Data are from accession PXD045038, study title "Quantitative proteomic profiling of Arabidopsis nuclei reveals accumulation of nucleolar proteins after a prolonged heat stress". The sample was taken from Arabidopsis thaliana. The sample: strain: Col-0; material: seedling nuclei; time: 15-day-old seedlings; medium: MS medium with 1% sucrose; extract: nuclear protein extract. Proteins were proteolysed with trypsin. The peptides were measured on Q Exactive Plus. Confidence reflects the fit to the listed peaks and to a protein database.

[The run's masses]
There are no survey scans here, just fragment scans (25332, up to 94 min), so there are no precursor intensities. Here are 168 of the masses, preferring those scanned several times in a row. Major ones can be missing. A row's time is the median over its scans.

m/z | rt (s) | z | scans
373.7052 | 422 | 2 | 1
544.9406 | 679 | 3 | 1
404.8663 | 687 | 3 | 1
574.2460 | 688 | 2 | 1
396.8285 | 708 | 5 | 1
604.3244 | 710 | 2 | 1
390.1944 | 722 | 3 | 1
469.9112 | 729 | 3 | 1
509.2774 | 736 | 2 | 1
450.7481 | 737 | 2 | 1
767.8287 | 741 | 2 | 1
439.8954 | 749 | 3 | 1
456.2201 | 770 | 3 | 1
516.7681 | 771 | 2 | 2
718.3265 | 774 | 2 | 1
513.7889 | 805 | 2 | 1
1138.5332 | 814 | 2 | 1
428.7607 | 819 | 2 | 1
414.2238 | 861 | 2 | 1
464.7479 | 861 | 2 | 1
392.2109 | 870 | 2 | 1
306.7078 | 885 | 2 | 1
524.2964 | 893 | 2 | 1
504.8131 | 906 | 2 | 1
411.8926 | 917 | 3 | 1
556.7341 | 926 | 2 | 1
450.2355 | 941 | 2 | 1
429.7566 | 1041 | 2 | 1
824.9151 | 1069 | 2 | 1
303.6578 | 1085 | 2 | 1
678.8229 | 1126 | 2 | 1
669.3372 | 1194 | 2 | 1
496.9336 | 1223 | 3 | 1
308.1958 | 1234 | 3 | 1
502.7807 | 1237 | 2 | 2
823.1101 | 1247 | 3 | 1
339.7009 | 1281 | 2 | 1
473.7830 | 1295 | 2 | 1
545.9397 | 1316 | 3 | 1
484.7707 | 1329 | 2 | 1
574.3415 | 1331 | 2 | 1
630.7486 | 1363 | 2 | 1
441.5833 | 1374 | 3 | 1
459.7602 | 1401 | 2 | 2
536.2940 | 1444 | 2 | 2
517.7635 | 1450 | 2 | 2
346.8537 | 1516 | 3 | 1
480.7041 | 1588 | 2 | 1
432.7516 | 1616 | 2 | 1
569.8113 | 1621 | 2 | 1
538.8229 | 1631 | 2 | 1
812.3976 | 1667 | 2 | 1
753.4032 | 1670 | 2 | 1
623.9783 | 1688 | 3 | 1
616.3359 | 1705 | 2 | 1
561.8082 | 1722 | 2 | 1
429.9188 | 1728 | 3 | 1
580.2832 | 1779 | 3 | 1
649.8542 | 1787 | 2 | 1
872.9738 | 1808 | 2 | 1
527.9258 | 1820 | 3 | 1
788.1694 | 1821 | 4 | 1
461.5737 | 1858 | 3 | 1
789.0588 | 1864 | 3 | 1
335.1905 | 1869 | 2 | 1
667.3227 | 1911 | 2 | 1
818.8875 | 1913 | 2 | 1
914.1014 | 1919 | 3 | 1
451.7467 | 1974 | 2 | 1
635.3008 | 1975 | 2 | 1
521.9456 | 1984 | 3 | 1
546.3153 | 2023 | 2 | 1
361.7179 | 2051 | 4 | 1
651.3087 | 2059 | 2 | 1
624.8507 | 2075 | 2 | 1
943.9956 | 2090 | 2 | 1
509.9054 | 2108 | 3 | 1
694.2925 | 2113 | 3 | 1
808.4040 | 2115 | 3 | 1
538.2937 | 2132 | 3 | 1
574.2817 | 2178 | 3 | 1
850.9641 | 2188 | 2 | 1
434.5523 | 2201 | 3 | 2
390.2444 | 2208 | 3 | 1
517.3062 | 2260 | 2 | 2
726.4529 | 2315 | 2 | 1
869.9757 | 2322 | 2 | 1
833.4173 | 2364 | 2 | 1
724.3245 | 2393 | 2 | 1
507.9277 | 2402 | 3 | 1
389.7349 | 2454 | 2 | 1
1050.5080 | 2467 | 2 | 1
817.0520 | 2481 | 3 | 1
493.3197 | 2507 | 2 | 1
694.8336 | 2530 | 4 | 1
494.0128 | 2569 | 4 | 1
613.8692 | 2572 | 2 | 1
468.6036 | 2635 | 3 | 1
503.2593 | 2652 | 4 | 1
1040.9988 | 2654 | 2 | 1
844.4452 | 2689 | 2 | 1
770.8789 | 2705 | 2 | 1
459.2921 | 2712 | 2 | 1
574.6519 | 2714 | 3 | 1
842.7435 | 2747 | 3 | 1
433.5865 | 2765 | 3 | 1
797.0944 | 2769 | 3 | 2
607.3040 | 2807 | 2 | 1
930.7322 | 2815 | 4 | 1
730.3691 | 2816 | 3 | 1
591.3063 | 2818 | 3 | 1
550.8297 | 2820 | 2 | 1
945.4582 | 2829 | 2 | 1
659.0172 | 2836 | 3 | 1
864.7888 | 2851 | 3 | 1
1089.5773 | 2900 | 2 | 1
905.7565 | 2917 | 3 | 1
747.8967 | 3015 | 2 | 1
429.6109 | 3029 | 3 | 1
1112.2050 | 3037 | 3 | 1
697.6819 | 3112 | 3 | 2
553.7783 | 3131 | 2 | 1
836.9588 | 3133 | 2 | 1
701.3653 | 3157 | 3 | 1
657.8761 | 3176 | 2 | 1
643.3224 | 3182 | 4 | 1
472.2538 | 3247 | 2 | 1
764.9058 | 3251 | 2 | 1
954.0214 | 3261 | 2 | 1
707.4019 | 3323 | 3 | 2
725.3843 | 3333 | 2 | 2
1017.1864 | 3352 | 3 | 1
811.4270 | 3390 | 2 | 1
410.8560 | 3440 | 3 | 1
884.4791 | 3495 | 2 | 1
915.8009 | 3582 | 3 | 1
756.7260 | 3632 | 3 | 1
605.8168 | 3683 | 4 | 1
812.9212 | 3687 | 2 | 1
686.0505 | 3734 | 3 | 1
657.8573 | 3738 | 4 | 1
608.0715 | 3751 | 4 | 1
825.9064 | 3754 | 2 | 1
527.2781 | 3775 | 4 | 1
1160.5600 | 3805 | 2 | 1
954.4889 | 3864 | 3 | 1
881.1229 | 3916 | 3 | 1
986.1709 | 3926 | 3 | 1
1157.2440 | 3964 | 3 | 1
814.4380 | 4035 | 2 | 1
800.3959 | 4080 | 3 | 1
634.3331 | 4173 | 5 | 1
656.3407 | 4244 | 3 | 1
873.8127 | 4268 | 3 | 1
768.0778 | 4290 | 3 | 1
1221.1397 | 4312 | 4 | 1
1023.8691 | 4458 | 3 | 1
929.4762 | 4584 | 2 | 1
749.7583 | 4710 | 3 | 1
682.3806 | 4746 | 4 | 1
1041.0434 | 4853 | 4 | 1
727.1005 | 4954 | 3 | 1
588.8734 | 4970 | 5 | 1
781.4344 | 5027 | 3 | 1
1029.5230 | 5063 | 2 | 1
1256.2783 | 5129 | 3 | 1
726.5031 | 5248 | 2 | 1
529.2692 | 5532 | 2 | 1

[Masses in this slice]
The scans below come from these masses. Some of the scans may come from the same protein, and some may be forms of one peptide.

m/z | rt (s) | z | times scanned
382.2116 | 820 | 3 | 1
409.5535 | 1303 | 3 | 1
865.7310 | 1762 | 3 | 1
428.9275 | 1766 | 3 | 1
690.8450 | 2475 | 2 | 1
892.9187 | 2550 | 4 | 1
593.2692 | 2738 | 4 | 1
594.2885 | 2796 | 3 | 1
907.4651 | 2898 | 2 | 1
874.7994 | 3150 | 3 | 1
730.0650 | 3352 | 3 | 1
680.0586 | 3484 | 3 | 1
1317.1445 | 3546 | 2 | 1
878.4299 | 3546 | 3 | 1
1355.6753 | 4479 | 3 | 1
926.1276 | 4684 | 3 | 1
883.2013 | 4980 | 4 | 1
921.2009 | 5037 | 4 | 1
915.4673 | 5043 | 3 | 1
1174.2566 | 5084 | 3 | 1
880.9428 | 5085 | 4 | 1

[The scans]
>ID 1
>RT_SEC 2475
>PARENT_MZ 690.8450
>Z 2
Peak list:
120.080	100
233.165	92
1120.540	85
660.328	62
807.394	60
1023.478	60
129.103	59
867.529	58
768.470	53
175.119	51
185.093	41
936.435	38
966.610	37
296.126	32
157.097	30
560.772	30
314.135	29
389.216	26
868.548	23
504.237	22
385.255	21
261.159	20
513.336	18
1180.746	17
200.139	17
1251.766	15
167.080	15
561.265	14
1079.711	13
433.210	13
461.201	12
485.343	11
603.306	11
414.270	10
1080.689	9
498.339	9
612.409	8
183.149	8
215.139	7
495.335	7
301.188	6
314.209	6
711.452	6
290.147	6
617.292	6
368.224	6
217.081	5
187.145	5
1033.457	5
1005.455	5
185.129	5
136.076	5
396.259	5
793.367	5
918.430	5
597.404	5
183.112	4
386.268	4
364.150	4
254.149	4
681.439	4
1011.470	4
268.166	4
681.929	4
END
Fragment matches:
| m/z | ion |
|---|---|
| 120.08 | Imm-F |
| 129.10 | GV-CO internal |
| 157.10 | GV internal |
| 167.08 | PS-H2O internal |
| 175.12 | y1 |
| 185.09 | PS internal |
| 217.08 | SE internal |
| 233.17 | a2 |
| 261.16 | b2 |
| 290.15 | y2 |
| 296.13 | PSE-H2O internal |
| 314.14 | PSE internal |
| 364.15 | SEF internal |
| 389.22 | y3 |
| 433.21 | EFGV internal |
| 461.20 | PSEF internal |
| 504.24 | y4 |
| 560.77 | y10²⁺ |
| 603.31 | y5 |
| 617.29 | PSEFGV internal |
| 660.33 | y6 |
| 807.39 | y7 |
| 918.43 | y8-H2O |
| 936.44 | y8 |
| 1005.46 | y9-H2O |
| 1023.48 | y9 |
| 1120.54 | y10 |
Peptide: FLPSEFGVDVDR (0.99)
Source protein: Isoflavone reductase homolog P3 (At1g75280, P52577)
Likely also present: KATLVVGNVLPLR/2 at m/z 690.44, with b2 200.14, b3 301.19, y3 385.26, b4 414.27, y4 498.34, b5 513.34, y5 597.40, b6 612.41, y6 711.45, y7 768.47, y9 966.61, y11 1180.75

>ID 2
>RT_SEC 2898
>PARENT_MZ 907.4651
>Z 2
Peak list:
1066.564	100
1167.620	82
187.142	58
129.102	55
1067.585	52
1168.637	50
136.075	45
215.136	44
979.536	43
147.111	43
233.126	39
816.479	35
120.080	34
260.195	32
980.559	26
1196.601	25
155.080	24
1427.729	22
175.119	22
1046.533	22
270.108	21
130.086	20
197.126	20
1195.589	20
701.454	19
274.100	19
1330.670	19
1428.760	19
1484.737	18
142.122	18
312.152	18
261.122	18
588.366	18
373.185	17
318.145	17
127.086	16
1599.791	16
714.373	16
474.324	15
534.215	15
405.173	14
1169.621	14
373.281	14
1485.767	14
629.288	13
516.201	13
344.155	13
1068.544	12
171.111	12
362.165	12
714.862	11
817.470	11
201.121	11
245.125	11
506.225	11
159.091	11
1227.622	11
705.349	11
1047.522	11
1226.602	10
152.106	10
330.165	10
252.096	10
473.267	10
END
Fragment matches:
| m/z | ion |
|---|---|
| 127.09 | GP-CO internal |
| 129.10 | y1-H2O |
| 130.09 | y1-NH3 |
| 136.08 | Imm-Y |
| 147.11 | y1 |
| 155.08 | GP internal |
| 187.14 | a2 |
| 197.13 | b2-H2O |
| 215.14 | b2 |
| 233.13 | PY-CO internal |
| 260.20 | y2 |
| 261.12 | PY internal |
| 270.11 | DGP internal |
| 274.10 | TDG internal |
| 312.15 | b3-H2O |
| 330.17 | b3 |
| 344.16 | PYT-H2O internal |
| 362.17 | PYT internal |
| 373.28 | y3 |
| 474.32 | y4 |
| 588.37 | y5 |
| 629.29 | b6-H2O |
| 701.45 | y6 |
| 705.35 | y12-H2O²⁺ |
| 714.37 | y12²⁺ |
| 816.48 | y7 |
| 979.54 | y8 |
| 1066.56 | y9 |
| 1167.62 | y10 |
| 1330.67 | y11 |
| 1427.73 | y12 |
| 1484.74 | y13 |
| 1599.79 | y14 |
Peptide: LTDGPYTSYDLNTLLK (0.99)
Source protein: NAD(P)-binding Rossmann-fold superfamily protein (ROQH, F4JSP1)

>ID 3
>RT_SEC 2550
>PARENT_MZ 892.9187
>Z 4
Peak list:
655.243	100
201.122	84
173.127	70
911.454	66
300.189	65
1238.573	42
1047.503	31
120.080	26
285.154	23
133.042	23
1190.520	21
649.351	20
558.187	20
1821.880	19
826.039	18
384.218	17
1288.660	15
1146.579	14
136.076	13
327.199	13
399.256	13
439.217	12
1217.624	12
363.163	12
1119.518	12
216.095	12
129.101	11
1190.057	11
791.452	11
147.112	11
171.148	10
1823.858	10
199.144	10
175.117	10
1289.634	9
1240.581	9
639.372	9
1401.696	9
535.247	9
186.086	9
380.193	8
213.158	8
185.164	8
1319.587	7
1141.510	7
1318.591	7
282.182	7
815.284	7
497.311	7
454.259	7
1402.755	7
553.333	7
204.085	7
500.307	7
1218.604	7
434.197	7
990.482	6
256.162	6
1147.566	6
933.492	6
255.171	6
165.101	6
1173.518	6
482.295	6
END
Fragment matches:
| m/z | ion |
|---|---|
| 120.08 | Imm-F |
| 129.10 | y1-H2O |
| 133.04 | Imm-C(cam) |
| 136.08 | Imm-Y |
| 147.11 | y1 |
| 171.15 | VV-CO internal |
| 173.13 | a2 |
| 185.16 | IV-CO internal |
| 186.09 | GGA internal |
| 199.14 | VV internal |
| 201.12 | b2 |
| 213.16 | IV internal |
| 216.10 | TN internal |
| 282.18 | b3-H2O |
| 300.19 | b3 |
| 363.16 | TNF internal |
| 380.19 | PPGGA internal |
| 399.26 | b4 |
| 439.22 | y3 |
| 482.30 | b5-H2O |
| 500.31 | b5 |
| 553.33 | b6-H2O |
| 649.35 | y5 |
| 826.04 | y22³⁺ |
| 911.45 | y15²⁺ |
| 933.49 | b9 |
| 1141.51 | y20²⁺ |
| 1190.06 | y21²⁺ |
| 1238.57 | y22²⁺ |
| 1318.59 | y23²⁺ |
| 1401.70 | b14 |
| 1821.88 | y15 |
Peptide: SIVVTATNFC(cam)PPGGAC(cam)DPPNHHFDLSQPIYEK (0.90)
Source protein: Expansin-A5 (EXPA5, Q38864)

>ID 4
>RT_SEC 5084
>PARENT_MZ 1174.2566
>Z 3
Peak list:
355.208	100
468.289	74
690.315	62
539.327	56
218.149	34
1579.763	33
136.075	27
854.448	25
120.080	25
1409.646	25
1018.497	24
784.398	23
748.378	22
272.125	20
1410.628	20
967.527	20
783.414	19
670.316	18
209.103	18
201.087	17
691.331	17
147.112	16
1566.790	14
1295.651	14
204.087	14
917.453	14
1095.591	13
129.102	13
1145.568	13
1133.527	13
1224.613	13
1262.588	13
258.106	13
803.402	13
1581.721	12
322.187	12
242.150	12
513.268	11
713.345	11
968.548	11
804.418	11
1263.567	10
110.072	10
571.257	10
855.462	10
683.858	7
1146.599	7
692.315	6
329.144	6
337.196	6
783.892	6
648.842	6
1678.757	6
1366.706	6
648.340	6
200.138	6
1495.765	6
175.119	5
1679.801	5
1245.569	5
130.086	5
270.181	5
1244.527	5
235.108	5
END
Fragment matches:
| m/z | ion |
|---|---|
| 110.07 | Imm-H |
| 120.08 | Imm-F |
| 129.10 | y1-H2O |
| 130.09 | y1-NH3 |
| 136.08 | Imm-Y |
| 147.11 | y1 |
| 200.14 | y2-H2O |
| 201.09 | EA internal |
| 209.10 | HA internal |
| 218.15 | y2 |
| 235.11 | AY internal |
| 242.15 | LQ internal |
| 258.11 | QE internal |
| 270.18 | LVG internal |
| 272.13 | EAA internal |
| 322.19 | AIH internal |
| 329.14 | QEA internal |
| 337.20 | y3-H2O |
| 355.21 | y3 |
| 468.29 | y4 |
| 539.33 | y5 |
| 571.26 | b5 |
| 648.34 | b12²⁺ |
| 648.84 | b12²⁺ iso1 |
| 683.86 | b13²⁺ |
| 690.32 | y6 |
| 748.38 | b14²⁺ |
| 783.41 | b7 |
| 783.89 | b15²⁺ |
| 803.40 | y7 |
| 854.45 | b8 |
| 917.45 | y8 |
| 967.53 | b9 |
| 1018.50 | y9 |
| 1095.59 | b10 |
| 1133.53 | y10 |
| 1224.61 | b11 |
| 1262.59 | y11 |
| 1295.65 | b12 |
| 1366.71 | b13 |
| 1409.65 | y12 |
| 1495.77 | b14 |
| 1566.79 | b15 |
| 1579.76 | y14 |
Peptide: FQSHAVLALQEAAEAYLVGLFEDTNLC(triox)AIHAK (0.90)
Source protein: Histone H3.3 (HTR4, P59169) (or a close relative)

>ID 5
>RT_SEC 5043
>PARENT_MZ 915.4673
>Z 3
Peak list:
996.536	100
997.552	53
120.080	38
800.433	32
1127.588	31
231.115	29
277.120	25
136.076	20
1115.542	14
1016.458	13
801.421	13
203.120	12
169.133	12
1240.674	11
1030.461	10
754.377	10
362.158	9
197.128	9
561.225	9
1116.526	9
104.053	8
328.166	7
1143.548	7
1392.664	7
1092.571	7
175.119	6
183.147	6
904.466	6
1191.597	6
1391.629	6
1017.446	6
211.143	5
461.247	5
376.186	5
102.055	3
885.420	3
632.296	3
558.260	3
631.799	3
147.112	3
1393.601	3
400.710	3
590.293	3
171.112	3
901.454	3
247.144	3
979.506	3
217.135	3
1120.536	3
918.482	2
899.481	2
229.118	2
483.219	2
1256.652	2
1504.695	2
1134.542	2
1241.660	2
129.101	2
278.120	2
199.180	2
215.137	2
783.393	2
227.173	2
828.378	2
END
Fragment matches:
| m/z | ion |
|---|---|
| 102.06 | Imm-E |
| 104.05 | Imm-M |
| 120.08 | Imm-F |
| 169.13 | PV-CO internal |
| 171.11 | AV internal |
| 175.12 | y1 |
| 197.13 | PV internal |
| 199.18 | LI-CO internal |
| 203.12 | a2 |
| 211.14 | PL internal |
| 227.17 | LI internal |
| 231.12 | b2 |
| 247.14 | VF internal |
| 277.12 | FE internal |
| 328.17 | VMP internal |
| 362.16 | b3 |
| 376.19 | VFE internal |
| 400.71 | y7²⁺ |
| 461.25 | y4 |
| 483.22 | PGDNV internal |
| 590.29 | y5 |
| 783.39 | y7-NH3 |
| 800.43 | y7 |
| 899.48 | y8 |
| 979.51 | y9-NH3 |
| 996.54 | y9 |
| 1016.46 | b10 |
| 1115.54 | b11 |
| 1127.59 | y10 |
| 1240.67 | y11 |
| 1391.63 | b13 |
| 1504.70 | b14 |
Peptide: MVMPGDNVTAVFELIMPVPLETGQR (0.99)
Source protein: Elongation factor Tu, mitochondrial (TUFA, Q9ZT91)

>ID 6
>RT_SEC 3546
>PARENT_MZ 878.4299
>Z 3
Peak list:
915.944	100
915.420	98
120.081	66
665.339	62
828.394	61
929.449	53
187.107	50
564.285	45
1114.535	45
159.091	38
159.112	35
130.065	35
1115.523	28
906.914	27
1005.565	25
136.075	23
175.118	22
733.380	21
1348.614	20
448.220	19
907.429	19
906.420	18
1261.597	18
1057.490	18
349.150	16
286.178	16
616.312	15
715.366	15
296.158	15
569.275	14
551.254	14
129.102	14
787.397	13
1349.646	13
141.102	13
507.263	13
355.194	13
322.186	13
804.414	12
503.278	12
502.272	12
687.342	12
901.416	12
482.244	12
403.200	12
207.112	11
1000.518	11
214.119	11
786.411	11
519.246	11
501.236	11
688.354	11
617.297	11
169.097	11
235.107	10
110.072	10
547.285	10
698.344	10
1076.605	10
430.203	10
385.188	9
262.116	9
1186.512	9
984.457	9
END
Fragment matches:
| m/z | ion |
|---|---|
| 120.08 | Imm-F |
| 136.08 | Imm-Y |
| 159.09 | Imm-W |
| 159.11 | a2 |
| 169.10 | b2-H2O |
| 175.12 | y1 |
| 187.11 | b2 |
| 207.11 | SF-CO internal |
| 214.12 | NV internal |
| 235.11 | SF internal |
| 262.12 | FN internal |
| 286.18 | b3 |
| 296.16 | PPT internal |
| 322.19 | y2 |
| 349.15 | SFN internal |
| 355.19 | b4-H2O |
| 385.19 | PTW internal |
| 448.22 | VSFN internal |
| 502.27 | b5-H2O |
| 507.26 | y4 |
| 564.29 | y5 |
| 616.31 | b6-H2O |
| 617.30 | b6-NH3 |
| 665.34 | y6 |
| 715.37 | b7-H2O |
| 733.38 | b7 |
| 786.41 | b8-H2O |
| 787.40 | b8-NH3 |
| 804.41 | b8 |
| 828.39 | y7 |
| 906.42 | y16-H2O²⁺ |
| 906.91 | y16-NH3²⁺ |
| 915.42 | y16²⁺ |
| 929.45 | y8 |
| 1057.49 | y9 |
| 1114.54 | y10 |
| 1261.60 | y11 |
| 1348.61 | y12 |
Peptide: SVVSFNVAPPTWSFGQTYTGGQFR (0.99)
Source protein: Expansin-A5 (EXPA5, Q38864)

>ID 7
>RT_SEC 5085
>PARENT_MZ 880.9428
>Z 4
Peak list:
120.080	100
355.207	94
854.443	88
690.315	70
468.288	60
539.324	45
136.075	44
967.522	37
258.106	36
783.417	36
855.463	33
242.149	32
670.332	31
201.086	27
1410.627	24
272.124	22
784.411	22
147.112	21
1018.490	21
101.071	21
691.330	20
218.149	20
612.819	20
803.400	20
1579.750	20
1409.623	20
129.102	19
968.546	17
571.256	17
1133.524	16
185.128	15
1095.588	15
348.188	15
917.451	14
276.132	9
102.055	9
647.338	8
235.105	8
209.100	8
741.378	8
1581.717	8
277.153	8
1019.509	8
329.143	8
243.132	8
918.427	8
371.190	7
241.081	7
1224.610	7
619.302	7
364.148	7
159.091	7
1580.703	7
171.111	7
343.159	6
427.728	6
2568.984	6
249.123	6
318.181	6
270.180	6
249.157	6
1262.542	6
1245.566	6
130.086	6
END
The same neutral mass as scan 4, at another charge and at about the same time. Shared peaks include scan 4's y5, y6, y7, y8, y9, y10, y12 and y14.
Fragment matches:
| m/z | ion |
|---|---|
| 101.07 | Imm-Q |
| 102.06 | Imm-E |
| 120.08 | Imm-F |
| 129.10 | y1-H2O |
| 130.09 | y1-NH3 |
| 136.08 | Imm-Y |
| 147.11 | y1 |
| 171.11 | AV internal |
| 185.13 | LA internal |
| 201.09 | EA internal |
| 209.10 | HA internal |
| 218.15 | y2 |
| 235.11 | AY internal |
| 242.15 | LQ internal |
| 249.16 | YL-CO internal |
| 258.11 | QE internal |
| 270.18 | LVG internal |
| 272.12 | EAA internal |
| 276.13 | b2 |
| 277.15 | YL internal |
| 318.18 | GLF internal |
| 329.14 | QEA internal |
| 343.16 | AAEA internal |
| 348.19 | AYL internal |
| 355.21 | y3 |
| 364.15 | EAY internal |
| 371.19 | LQE internal |
| 427.73 | b8²⁺ |
| 468.29 | y4 |
| 539.32 | y5 |
| 571.26 | b5 |
| 612.82 | b11²⁺ |
| 670.33 | b6 |
| 690.32 | y6 |
| 783.42 | b7 |
| 803.40 | y7 |
| 854.44 | b8 |
| 917.45 | y8 |
| 967.52 | b9 |
| 1018.49 | y9 |
| 1095.59 | b10 |
| 1133.52 | y10 |
| 1224.61 | b11 |
| 1262.54 | y11 |
| 1409.62 | y12 |
| 1410.63 | y12 iso1 |
| 1579.75 | y14 |
Peptide: FQSHAVLALQEAAEAYLVGLFEDTNLC(triox)AIHAK (0.90)
Source protein: Histone H3.3 (HTR4, P59169) (or a close relative)

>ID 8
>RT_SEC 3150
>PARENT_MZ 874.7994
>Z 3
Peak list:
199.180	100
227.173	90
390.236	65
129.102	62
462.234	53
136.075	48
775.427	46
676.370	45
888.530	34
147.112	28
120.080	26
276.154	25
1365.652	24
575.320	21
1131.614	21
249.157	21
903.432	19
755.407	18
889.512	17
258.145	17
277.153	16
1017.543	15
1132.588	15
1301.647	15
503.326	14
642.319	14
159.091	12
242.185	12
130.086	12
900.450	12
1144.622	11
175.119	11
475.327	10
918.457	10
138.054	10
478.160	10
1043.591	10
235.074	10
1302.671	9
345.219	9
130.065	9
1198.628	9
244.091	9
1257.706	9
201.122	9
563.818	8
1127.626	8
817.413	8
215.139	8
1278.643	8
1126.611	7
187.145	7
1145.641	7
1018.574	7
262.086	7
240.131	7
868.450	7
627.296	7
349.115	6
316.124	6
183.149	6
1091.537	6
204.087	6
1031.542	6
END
Fragment matches:
| m/z | ion |
|---|---|
| 129.10 | y1-H2O |
| 130.09 | y1-NH3 |
| 136.08 | Imm-Y |
| 147.11 | y1 |
| 159.09 | Imm-W |
| 187.15 | TL-CO internal |
| 199.18 | a2 |
| 201.12 | LS internal |
| 215.14 | TL internal |
| 227.17 | b2 |
| 235.07 | SM(ox) internal |
| 242.19 | IK internal |
| 244.09 | NE internal |
| 249.16 | LY-CO internal |
| 258.15 | y2-H2O |
| 262.09 | M(ox)N internal |
| 276.15 | y2 |
| 277.15 | LY internal |
| 316.12 | SNN internal |
| 349.12 | SM(ox)N internal |
| 390.24 | b3 |
| 462.23 | y3 |
| 475.33 | a4 |
| 478.16 | SM(ox)NE internal |
| 503.33 | b4 |
| 563.82 | b10-H2O²⁺ |
| 575.32 | y4 |
| 676.37 | y5 |
| 775.43 | y6 |
| 888.53 | y7 |
| 1017.54 | y8 |
| 1043.59 | b9 |
| 1126.61 | b10-H2O |
| 1127.63 | b10-NH3 |
| 1131.61 | y9 |
| 1144.62 | b10 |
| 1198.63 | y20²⁺ |
| 1257.71 | b11 |
| 1278.64 | y10 |
| 1365.65 | y11 |
Peptide: ILYIKPSNNTLSM(ox)NEIVTLWEK (0.99)
Source protein: Isoflavone reductase homolog P3 (At1g75280, P52577)

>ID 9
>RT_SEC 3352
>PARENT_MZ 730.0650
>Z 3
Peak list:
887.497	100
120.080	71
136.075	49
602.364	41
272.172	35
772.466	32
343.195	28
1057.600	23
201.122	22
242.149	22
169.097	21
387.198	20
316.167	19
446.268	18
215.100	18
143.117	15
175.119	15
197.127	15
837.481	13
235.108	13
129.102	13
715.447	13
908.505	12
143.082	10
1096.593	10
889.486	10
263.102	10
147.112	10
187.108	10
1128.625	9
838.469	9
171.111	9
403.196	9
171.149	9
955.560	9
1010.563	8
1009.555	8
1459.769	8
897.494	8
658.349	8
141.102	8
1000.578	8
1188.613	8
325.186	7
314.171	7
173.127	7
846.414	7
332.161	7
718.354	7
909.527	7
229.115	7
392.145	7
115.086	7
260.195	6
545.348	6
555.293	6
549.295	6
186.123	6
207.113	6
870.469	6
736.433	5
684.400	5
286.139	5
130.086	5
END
Fragment matches: none
Peptide: unassigned

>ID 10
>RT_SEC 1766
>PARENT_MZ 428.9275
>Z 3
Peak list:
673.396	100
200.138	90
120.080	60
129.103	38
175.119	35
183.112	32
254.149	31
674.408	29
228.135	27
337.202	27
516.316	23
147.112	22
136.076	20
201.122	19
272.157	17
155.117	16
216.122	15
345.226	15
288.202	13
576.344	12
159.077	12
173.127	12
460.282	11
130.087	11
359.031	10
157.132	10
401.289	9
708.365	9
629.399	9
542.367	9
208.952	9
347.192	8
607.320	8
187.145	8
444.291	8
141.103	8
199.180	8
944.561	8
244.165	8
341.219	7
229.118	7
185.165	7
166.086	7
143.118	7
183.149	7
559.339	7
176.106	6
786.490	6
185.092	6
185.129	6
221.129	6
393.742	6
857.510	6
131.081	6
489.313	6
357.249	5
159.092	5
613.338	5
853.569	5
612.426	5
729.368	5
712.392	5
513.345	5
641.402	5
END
Fragment matches:
| m/z | ion |
|---|---|
| 175.12 | y1 |
| 200.14 | a2 |
| 228.14 | b2 |
| 254.15 | ISA-H2O internal |
| 272.16 | ISA internal |
| 337.20 | y6²⁺ |
| 341.22 | b3 |
| 393.74 | y7²⁺ |
| 489.31 | y4 |
| 576.34 | y5 |
| 673.40 | y6 |
| 786.49 | y7 |
| 857.51 | y8 |
| 944.56 | y9 |
Peptide: NLISALPSSVKR (0.99)
Source protein: NAD(P)-binding Rossmann-fold superfamily protein (ROQH, F4JSP1)

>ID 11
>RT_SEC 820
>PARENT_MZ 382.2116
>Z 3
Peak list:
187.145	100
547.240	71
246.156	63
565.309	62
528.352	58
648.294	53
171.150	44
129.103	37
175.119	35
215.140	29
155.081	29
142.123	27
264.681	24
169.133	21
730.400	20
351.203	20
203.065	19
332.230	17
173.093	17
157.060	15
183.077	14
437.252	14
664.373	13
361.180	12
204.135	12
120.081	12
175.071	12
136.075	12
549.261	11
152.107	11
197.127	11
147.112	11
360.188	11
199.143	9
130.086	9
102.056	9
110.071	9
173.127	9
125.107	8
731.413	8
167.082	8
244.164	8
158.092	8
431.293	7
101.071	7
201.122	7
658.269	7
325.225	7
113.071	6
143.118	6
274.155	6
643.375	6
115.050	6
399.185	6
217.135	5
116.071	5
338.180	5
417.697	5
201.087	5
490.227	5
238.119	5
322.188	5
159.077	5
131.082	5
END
Fragment matches:
| m/z | ion |
|---|---|
| 102.06 | a1 |
| 129.10 | y1-H2O |
| 130.09 | y1-NH3 |
| 147.11 | y1 |
| 173.09 | a2 |
| 183.08 | b2-H2O |
| 201.09 | b2 |
| 204.14 | y2 |
| 264.68 | y5²⁺ |
| 322.19 | y6²⁺ |
| 332.23 | y3 |
| 431.29 | y4 |
| 528.35 | y5 |
| 643.38 | y6 |
| 730.40 | y7 |
Peptide: EATLSDPVKGK (0.99)
Source protein: Isoflavone reductase homolog P3 (At1g75280, P52577)

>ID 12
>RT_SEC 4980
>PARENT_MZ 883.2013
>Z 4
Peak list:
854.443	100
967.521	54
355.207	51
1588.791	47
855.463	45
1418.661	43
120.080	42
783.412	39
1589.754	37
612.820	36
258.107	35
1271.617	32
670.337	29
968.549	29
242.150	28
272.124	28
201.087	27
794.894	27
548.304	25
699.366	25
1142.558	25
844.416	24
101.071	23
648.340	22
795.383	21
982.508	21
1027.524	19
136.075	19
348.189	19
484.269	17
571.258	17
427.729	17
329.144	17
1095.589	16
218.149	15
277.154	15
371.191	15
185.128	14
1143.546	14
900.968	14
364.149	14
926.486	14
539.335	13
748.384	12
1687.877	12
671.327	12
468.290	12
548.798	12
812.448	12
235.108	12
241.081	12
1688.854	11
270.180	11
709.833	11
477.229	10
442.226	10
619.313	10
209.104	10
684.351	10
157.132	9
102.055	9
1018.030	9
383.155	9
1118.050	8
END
Against scan 4, this peptide measures about 9.03 Da heavier. The peaks in common include scan 4's b9, b10, b12²⁺, b14²⁺, y2, y3, y4 and y5. Moved by the same mass: that scan's y7 to 812.45, y8 to 926.49, y9 to 1027.52, y10 to 1142.56, y11 to 1271.62.
Fragment matches:
| m/z | ion |
|---|---|
| 101.07 | Imm-Q |
| 102.06 | Imm-E |
| 120.08 | Imm-F |
| 136.08 | Imm-Y |
| 157.13 | LA-CO internal |
| 185.13 | LA internal |
| 201.09 | EA internal |
| 209.10 | HA internal |
| 218.15 | y2 |
| 235.11 | AY internal |
| 242.15 | LQ internal |
| 258.11 | QE internal |
| 270.18 | LVG internal |
| 272.12 | EAA internal |
| 277.15 | YL internal |
| 329.14 | QEA internal |
| 348.19 | AYL internal |
| 355.21 | y3 |
| 364.15 | EAY internal |
| 371.19 | LQE internal |
| 427.73 | b8²⁺ |
| 442.23 | ALQE internal |
| 468.29 | y4 |
| 484.27 | b9²⁺ |
| 539.34 | y5 |
| 548.30 | b10²⁺ |
| 571.26 | b5 |
| 612.82 | b11²⁺ |
| 648.34 | b12²⁺ |
| 670.34 | b6 |
| 699.37 | y6 |
| 709.83 | y12²⁺ |
| 748.38 | b14²⁺ |
| 783.41 | b7 |
| 794.89 | y14²⁺ |
| 812.45 | y7 |
| 844.42 | y15²⁺ |
| 854.44 | b8 |
| 900.97 | y16²⁺ |
| 926.49 | y8 |
| 967.52 | b9 |
| 982.51 | y17²⁺ |
| 1018.03 | y18²⁺ |
| 1027.52 | y9 |
| 1095.59 | b10 |
| 1118.05 | y20²⁺ |
| 1142.56 | y10 |
| 1271.62 | y11 |
| 1418.66 | y12 |
| 1588.79 | y14 |
| 1687.88 | y15 |
Peptide: FQSHAVLALQEAAEAYLVGLFEDTNLC(cam)AIHAK (0.99)
Source protein: Histone H3.3 (HTR4, P59169) (or a close relative)

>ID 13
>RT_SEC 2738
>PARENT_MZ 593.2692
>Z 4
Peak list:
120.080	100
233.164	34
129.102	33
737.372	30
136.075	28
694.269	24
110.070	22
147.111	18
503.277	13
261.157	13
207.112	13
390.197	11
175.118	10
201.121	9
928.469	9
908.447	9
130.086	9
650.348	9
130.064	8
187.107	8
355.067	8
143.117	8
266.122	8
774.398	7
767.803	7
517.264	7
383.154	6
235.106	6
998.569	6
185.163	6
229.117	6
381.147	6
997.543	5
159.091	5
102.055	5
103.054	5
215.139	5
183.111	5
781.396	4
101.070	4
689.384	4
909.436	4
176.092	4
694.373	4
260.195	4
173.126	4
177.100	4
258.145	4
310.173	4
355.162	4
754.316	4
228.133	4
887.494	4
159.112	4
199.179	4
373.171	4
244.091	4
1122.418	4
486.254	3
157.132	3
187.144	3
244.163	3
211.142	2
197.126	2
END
Fragment matches:
| m/z | ion |
|---|---|
| 101.07 | a2 |
| 102.06 | Imm-E |
| 110.07 | Imm-H |
| 120.08 | Imm-F |
| 129.10 | y1-H2O |
| 130.06 | y2-NH3²⁺ |
| 130.09 | y1-NH3 |
| 136.08 | Imm-Y |
| 147.11 | y1 |
| 159.11 | VS-CO internal |
| 187.11 | VS internal |
| 201.12 | DL-CO internal |
| 207.11 | SF-CO internal |
| 228.13 | IN internal |
| 229.12 | DL internal |
| 233.16 | FI-CO internal |
| 235.11 | SF internal |
| 244.09 | NE internal |
| 258.15 | y2-H2O |
| 261.16 | FI internal |
| 266.12 | b3 |
| 373.17 | y3-NH3 |
| 381.15 | b4 |
| 390.20 | y3 |
| 486.25 | y4-NH3 |
| 503.28 | y4 |
| 650.35 | y5 |
| 694.27 | b13²⁺ |
| 737.37 | y6 |
| 767.80 | b14²⁺ |
Peptide: AGHDYDGGRDLDDFVSFINEK (0.90)
Source protein: Protein disulfide-isomerase like 2-1 (PDIL2-1, O22263)

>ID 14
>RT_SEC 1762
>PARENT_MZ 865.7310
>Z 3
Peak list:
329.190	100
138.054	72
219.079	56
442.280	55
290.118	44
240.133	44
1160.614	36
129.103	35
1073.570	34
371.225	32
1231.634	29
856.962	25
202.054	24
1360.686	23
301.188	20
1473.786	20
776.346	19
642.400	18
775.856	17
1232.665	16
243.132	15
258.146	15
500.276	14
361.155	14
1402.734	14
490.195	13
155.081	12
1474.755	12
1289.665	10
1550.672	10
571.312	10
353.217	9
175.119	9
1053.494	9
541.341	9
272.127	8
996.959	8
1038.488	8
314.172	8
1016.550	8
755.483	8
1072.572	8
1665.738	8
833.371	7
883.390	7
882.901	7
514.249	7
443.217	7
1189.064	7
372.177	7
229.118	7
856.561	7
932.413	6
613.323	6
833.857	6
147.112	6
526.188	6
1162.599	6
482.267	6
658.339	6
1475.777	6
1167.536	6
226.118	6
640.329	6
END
Fragment matches:
| m/z | ion |
|---|---|
| 129.10 | y1-H2O |
| 147.11 | y1 |
| 155.08 | b2-CH4SO |
| 219.08 | b2 |
| 226.12 | b3-CH4SO |
| 272.13 | AAE internal |
| 290.12 | b3 |
| 301.19 | y3 |
| 314.17 | AEI internal |
| 361.16 | b4 |
| 372.18 | EIE internal |
| 443.22 | AEIE internal |
| 490.20 | b5 |
| 775.86 | y14²⁺ |
| 833.37 | y15²⁺ |
| 882.90 | y16²⁺ |
| 932.41 | y17²⁺ |
| 996.96 | y18²⁺ |
| 1038.49 | y9 |
| 1053.49 | y19²⁺ |
| 1167.54 | y10 |
| 1189.06 | y22²⁺ |
| 1550.67 | y14 |
| 1665.74 | y15 |
Peptide: AM(ox)AAEIEVVDGPNDEGEM(ox)FTRPGK (0.99)
Source protein: Cytochrome c1 1, heme protein, mitochondrial (CYC1-1, Q9LK29) (or a close relative)

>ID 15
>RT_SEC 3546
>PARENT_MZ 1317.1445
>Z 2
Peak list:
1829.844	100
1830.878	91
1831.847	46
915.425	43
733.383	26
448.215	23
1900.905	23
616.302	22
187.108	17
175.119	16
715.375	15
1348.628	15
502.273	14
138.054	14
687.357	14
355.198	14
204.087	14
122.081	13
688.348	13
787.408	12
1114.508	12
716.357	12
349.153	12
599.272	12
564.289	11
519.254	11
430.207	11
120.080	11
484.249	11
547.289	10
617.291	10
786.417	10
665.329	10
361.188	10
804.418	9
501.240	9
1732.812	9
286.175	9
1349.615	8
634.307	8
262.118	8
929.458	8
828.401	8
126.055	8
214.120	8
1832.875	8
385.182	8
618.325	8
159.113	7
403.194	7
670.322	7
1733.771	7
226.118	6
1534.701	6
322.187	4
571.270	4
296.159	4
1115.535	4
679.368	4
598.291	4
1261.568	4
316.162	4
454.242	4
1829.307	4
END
The same neutral mass as scan 6, at another charge and at about the same time. Recurring here: that scan's y1, y2, y5, y6, y7, y8, y12 and y16²⁺.
Fragment matches:
| m/z | ion |
|---|---|
| 120.08 | Imm-F |
| 159.11 | a2 |
| 175.12 | y1 |
| 187.11 | b2 |
| 214.12 | NV internal |
| 262.12 | FN internal |
| 286.18 | b3 |
| 296.16 | PPT internal |
| 322.19 | y2 |
| 355.20 | b4-H2O |
| 361.19 | FNV internal |
| 448.22 | VSFN internal |
| 502.27 | b5-H2O |
| 564.29 | y5 |
| 616.30 | b6-H2O |
| 617.29 | b6-NH3 |
| 634.31 | b6 |
| 665.33 | y6 |
| 715.38 | b7-H2O |
| 716.36 | b7-NH3 |
| 733.38 | b7 |
| 786.42 | b8-H2O |
| 787.41 | b8-NH3 |
| 804.42 | b8 |
| 828.40 | y7 |
| 915.43 | y16²⁺ |
| 929.46 | y8 |
| 1114.51 | y10 |
| 1348.63 | y12 |
| 1534.70 | y13 |
| 1732.81 | y15 |
| 1829.84 | y16 |
| 1900.91 | y17 |
Peptide: SVVSFNVAPPTWSFGQTYTGGQFR (0.99)
Source protein: Expansin-A5 (EXPA5, Q38864)

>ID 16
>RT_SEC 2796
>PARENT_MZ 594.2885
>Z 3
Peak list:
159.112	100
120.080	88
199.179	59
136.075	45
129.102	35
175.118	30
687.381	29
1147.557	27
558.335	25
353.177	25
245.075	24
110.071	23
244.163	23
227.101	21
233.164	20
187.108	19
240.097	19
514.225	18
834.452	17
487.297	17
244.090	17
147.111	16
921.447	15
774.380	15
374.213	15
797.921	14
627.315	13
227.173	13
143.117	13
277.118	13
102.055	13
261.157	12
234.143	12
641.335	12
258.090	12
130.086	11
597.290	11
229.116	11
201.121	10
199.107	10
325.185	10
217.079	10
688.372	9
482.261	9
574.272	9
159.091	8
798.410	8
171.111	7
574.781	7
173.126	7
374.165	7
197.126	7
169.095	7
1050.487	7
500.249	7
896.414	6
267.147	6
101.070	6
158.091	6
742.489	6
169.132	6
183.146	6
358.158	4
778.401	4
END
Fragment matches:
| m/z | ion |
|---|---|
| 102.06 | Imm-E |
| 110.07 | Imm-H |
| 120.08 | Imm-F |
| 136.08 | Imm-Y |
| 158.09 | y1-NH3 |
| 175.12 | y1 |
| 199.18 | a2 |
| 227.17 | b2 |
| 358.16 | LDE internal |
| 374.17 | PEF internal |
| 574.27 | y9²⁺ |
| 627.32 | y5 |
| 774.38 | y6 |
| 921.45 | y7 |
| 1050.49 | y8 |
Peptide: LLDEYPEFFISHDR (0.99)
Source protein: Small ribosomal subunit protein mS75 (GCD1, Q9LVA9)

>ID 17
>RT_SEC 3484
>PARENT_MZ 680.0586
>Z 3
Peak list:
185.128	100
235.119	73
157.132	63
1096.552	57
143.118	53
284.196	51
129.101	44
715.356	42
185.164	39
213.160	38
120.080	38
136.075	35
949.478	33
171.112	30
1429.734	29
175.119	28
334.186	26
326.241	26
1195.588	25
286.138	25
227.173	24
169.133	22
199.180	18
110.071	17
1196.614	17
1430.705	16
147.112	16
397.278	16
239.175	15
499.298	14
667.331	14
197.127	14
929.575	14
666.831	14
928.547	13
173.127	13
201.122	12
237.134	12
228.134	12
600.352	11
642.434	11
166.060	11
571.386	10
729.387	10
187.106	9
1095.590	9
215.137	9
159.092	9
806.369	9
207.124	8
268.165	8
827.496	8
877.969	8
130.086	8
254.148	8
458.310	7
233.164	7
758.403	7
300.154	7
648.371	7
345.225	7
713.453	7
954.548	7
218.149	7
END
Fragment matches:
| m/z | ion |
|---|---|
| 110.07 | Imm-H |
| 120.08 | Imm-F |
| 136.08 | Imm-Y |
| 143.12 | AV-CO internal |
| 157.13 | a2 |
| 169.13 | VP-CO internal |
| 171.11 | AV internal |
| 175.12 | y1 |
| 185.13 | b2 |
| 185.16 | VL-CO internal |
| 197.13 | VP internal |
| 199.18 | LL-CO internal |
| 207.12 | PH-CO internal |
| 213.16 | VL internal |
| 227.17 | LL internal |
| 228.13 | NL internal |
| 235.12 | PH internal |
| 237.13 | HV internal |
| 284.20 | b3 |
| 326.24 | VLL internal |
| 334.19 | VPH internal |
| 397.28 | b4 |
| 499.30 | y4 |
| 600.35 | y5 |
| 666.83 | y11²⁺ |
| 667.33 | y11²⁺ iso1 |
| 715.36 | y12²⁺ |
| 729.39 | y6 |
| 877.97 | y15²⁺ |
| 949.48 | y8 |
| 1096.55 | y9 |
| 1195.59 | y10 |
| 1429.73 | y12 |
Peptide: LAVLLVPHVFGYETPNLR (0.99)
Source protein: Dienelactone hydrolase domain-containing protein (AXX17_At3g25100, A0A178VJ10)

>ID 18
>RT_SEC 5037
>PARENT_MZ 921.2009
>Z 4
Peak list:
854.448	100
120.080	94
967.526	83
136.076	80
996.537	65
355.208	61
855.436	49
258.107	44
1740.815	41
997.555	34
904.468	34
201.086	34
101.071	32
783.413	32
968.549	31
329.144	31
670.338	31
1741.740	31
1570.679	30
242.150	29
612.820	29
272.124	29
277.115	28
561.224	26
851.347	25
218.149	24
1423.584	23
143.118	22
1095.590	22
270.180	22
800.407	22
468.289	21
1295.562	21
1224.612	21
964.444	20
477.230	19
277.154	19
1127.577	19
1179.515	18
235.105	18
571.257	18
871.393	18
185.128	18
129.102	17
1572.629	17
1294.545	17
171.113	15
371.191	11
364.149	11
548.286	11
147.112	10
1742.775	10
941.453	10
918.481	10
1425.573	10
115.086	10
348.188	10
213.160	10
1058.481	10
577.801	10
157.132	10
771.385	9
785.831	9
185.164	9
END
Fragment matches: none
Peptide: none found

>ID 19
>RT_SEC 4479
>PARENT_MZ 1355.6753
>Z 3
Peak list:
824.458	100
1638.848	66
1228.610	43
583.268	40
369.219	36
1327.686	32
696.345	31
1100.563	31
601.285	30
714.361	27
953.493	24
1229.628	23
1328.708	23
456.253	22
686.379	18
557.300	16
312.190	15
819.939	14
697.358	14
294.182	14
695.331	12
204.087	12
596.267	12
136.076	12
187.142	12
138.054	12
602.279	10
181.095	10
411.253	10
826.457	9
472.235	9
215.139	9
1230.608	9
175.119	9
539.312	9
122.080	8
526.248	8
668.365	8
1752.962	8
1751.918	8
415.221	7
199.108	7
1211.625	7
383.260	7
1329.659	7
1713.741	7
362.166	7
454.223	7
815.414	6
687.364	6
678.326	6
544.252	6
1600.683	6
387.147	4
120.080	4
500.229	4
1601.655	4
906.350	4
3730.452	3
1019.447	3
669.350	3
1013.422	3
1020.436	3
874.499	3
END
Fragment matches:
| m/z | ion |
|---|---|
| 120.08 | Imm-F |
| 136.08 | Imm-Y |
| 175.12 | y1 |
| 181.10 | PT-H2O internal |
| 187.14 | a2 |
| 199.11 | PT internal |
| 215.14 | b2 |
| 312.19 | LPT internal |
| 362.17 | PYT internal |
| 369.22 | y3 |
| 387.15 | EAEG internal |
| 415.22 | b4 |
| 456.25 | y4 |
| 526.25 | b5-H2O |
| 539.31 | PTLVQ internal |
| 544.25 | b5 |
| 557.30 | y5 |
| 583.27 | b6-H2O |
| 596.27 | PYTYA internal |
| 601.29 | b6 |
| 686.38 | PTLVQF internal |
| 695.33 | PYTYAV internal |
| 696.35 | b7-H2O |
| 714.36 | b7 |
| 819.94 | y15²⁺ |
| 824.46 | y8 |
| 953.49 | y9 |
| 1100.56 | y10 |
| 1211.63 | y11-NH3 |
| 1228.61 | y11 |
| 1327.69 | y12 |
| 1638.85 | y15 |
Peptide: TIEAEGIPYTYAVTGC(cam)FGGYYLPTLVQFEPGLTSPPR (0.90)
Source protein: Isoflavone reductase homolog P3 (At1g75280, P52577)

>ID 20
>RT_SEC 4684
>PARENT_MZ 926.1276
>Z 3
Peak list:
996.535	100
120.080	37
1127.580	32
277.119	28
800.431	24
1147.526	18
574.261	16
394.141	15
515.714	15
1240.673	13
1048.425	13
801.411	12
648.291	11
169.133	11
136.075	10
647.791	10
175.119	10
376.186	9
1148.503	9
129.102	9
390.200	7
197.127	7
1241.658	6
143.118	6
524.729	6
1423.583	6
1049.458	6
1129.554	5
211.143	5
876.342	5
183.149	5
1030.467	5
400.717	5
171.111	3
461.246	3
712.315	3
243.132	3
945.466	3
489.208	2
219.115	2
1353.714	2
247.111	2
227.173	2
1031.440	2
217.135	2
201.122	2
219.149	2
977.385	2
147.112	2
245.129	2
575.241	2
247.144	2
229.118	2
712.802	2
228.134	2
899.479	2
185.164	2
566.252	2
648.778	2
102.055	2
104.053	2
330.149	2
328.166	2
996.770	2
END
Relative to scan 5, the neutral mass is about 31.98 Da heavier. The peaks in common include that scan's y1, y4, y7, y7²⁺, y8, y9, y10 and y11. Shifted by that mass: that scan's b3 to 394.14, b10 to 1048.43, b11 to 1147.53.
Fragment matches:
| m/z | ion |
|---|---|
| 102.06 | Imm-E |
| 104.05 | Imm-M |
| 120.08 | Imm-F |
| 143.12 | AV-CO internal |
| 169.13 | PV-CO internal |
| 171.11 | AV internal |
| 175.12 | y1 |
| 183.15 | PL-CO internal |
| 197.13 | PV internal |
| 201.12 | VT internal |
| 211.14 | PL internal |
| 217.14 | IM-CO internal |
| 219.12 | a2 |
| 219.15 | VF-CO internal |
| 227.17 | LI internal |
| 243.13 | EL internal |
| 245.13 | IM internal |
| 247.11 | b2 |
| 247.14 | VF internal |
| 277.12 | FE internal |
| 328.17 | MPV internal |
| 330.15 | b3-CH4SO |
| 376.19 | VFE internal |
| 390.20 | FEL internal |
| 394.14 | b3 |
| 400.72 | y7²⁺ |
| 461.25 | y4 |
| 800.43 | y7 |
| 876.34 | b8 |
| 899.48 | y8 |
| 996.54 | y9 |
| 1048.43 | b10 |
| 1127.58 | y10 |
| 1147.53 | b11 |
| 1240.67 | y11 |
Peptide: M(ox)VM(ox)PGDNVTAVFELIMPVPLETGQR (0.99)
Source protein: Elongation factor Tu, mitochondrial (TUFA, Q9ZT91)

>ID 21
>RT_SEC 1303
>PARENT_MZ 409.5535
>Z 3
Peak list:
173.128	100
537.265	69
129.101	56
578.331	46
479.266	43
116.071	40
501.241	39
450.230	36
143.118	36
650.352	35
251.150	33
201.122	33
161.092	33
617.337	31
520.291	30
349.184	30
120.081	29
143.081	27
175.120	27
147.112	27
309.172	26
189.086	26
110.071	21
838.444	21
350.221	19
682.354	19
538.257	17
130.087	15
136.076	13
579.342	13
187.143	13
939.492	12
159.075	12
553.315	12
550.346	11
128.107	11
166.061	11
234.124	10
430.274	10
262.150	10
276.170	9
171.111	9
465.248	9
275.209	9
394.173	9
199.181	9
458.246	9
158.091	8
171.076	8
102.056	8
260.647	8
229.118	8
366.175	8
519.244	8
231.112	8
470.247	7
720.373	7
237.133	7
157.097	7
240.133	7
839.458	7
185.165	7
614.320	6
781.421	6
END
Fragment matches:
| m/z | ion |
|---|---|
| 102.06 | Imm-E |
| 120.08 | Imm-F |
| 129.10 | y1-H2O |
| 130.09 | y1-NH3 |
| 147.11 | y1 |
| 161.09 | a2 |
| 171.08 | b2-H2O |
| 189.09 | b2 |
| 275.21 | y2 |
| 470.25 | y8²⁺ |
| 553.32 | y4 |
| 682.35 | y5 |
| 781.42 | y6 |
| 838.44 | y7 |
| 939.49 | y8 |
Peptide: STVTGVEMFKK (0.99)
Source protein: Elongation factor Tu, mitochondrial (TUFA, Q9ZT91)

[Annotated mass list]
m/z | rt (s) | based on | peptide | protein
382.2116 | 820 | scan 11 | EATLSDPVKGK | At1g75280
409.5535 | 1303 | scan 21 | STVTGVEMFKK | TUFA
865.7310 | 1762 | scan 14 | AM(ox)AAEIEVVDGPNDEGEM(ox)FTRPGK | CYC1-1 (or a close relative)
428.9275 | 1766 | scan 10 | NLISALPSSVKR | ROQH
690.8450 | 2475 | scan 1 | FLPSEFGVDVDR | At1g75280
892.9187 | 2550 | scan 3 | SIVVTATNFC(cam)PPGGAC(cam)DPPNHHFDLSQPIYEK | EXPA5
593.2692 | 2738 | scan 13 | AGHDYDGGRDLDDFVSFINEK | PDIL2-1
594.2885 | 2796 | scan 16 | LLDEYPEFFISHDR | GCD1
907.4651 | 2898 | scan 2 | LTDGPYTSYDLNTLLK | ROQH
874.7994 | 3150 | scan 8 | ILYIKPSNNTLSM(ox)NEIVTLWEK | At1g75280
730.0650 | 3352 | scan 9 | unknown | -
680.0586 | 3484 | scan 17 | LAVLLVPHVFGYETPNLR | Dienelactone hydrolase domain-containing protein (A0A178VJ10)
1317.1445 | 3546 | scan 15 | SVVSFNVAPPTWSFGQTYTGGQFR | EXPA5
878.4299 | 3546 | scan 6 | SVVSFNVAPPTWSFGQTYTGGQFR | EXPA5
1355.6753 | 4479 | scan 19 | TIEAEGIPYTYAVTGC(cam)FGGYYLPTLVQFEPGLTSPPR | At1g75280
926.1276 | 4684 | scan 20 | M(ox)VM(ox)PGDNVTAVFELIMPVPLETGQR | TUFA
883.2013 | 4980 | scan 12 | FQSHAVLALQEAAEAYLVGLFEDTNLC(cam)AIHAK | HTR4 (or a close relative)
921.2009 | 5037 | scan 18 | unknown | -
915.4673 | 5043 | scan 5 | MVMPGDNVTAVFELIMPVPLETGQR | TUFA
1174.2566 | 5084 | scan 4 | FQSHAVLALQEAAEAYLVGLFEDTNLC(triox)AIHAK | HTR4 (or a close relative)
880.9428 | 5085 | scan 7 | FQSHAVLALQEAAEAYLVGLFEDTNLC(triox)AIHAK | HTR4 (or a close relative)

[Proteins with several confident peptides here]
- Scans 1, 8, 11 and 19: 4 peptides of Isoflavone reductase homolog P3 (At1g75280, P52577). These scans cover residues 38-48, 109-120, 140-176 and 214-235 of its 310 residues.
- Scans 2 and 10: 2 peptides of NAD(P)-binding Rossmann-fold superfamily protein (ROQH, F4JSP1). These scans cover residues 176-187 and 238-253 of its 338 residues.
- Scans 3, 6 and 15: 2 peptides of Expansin-A5 (EXPA5, Q38864). These scans cover residues 107-138 and 231-254 of its 255 residues.
- Scans 5, 20 and 21: 2 peptides of Elongation factor Tu, mitochondrial (TUFA, Q9ZT91). These scans cover residues 314-324 and 410-434 of its 454 residues.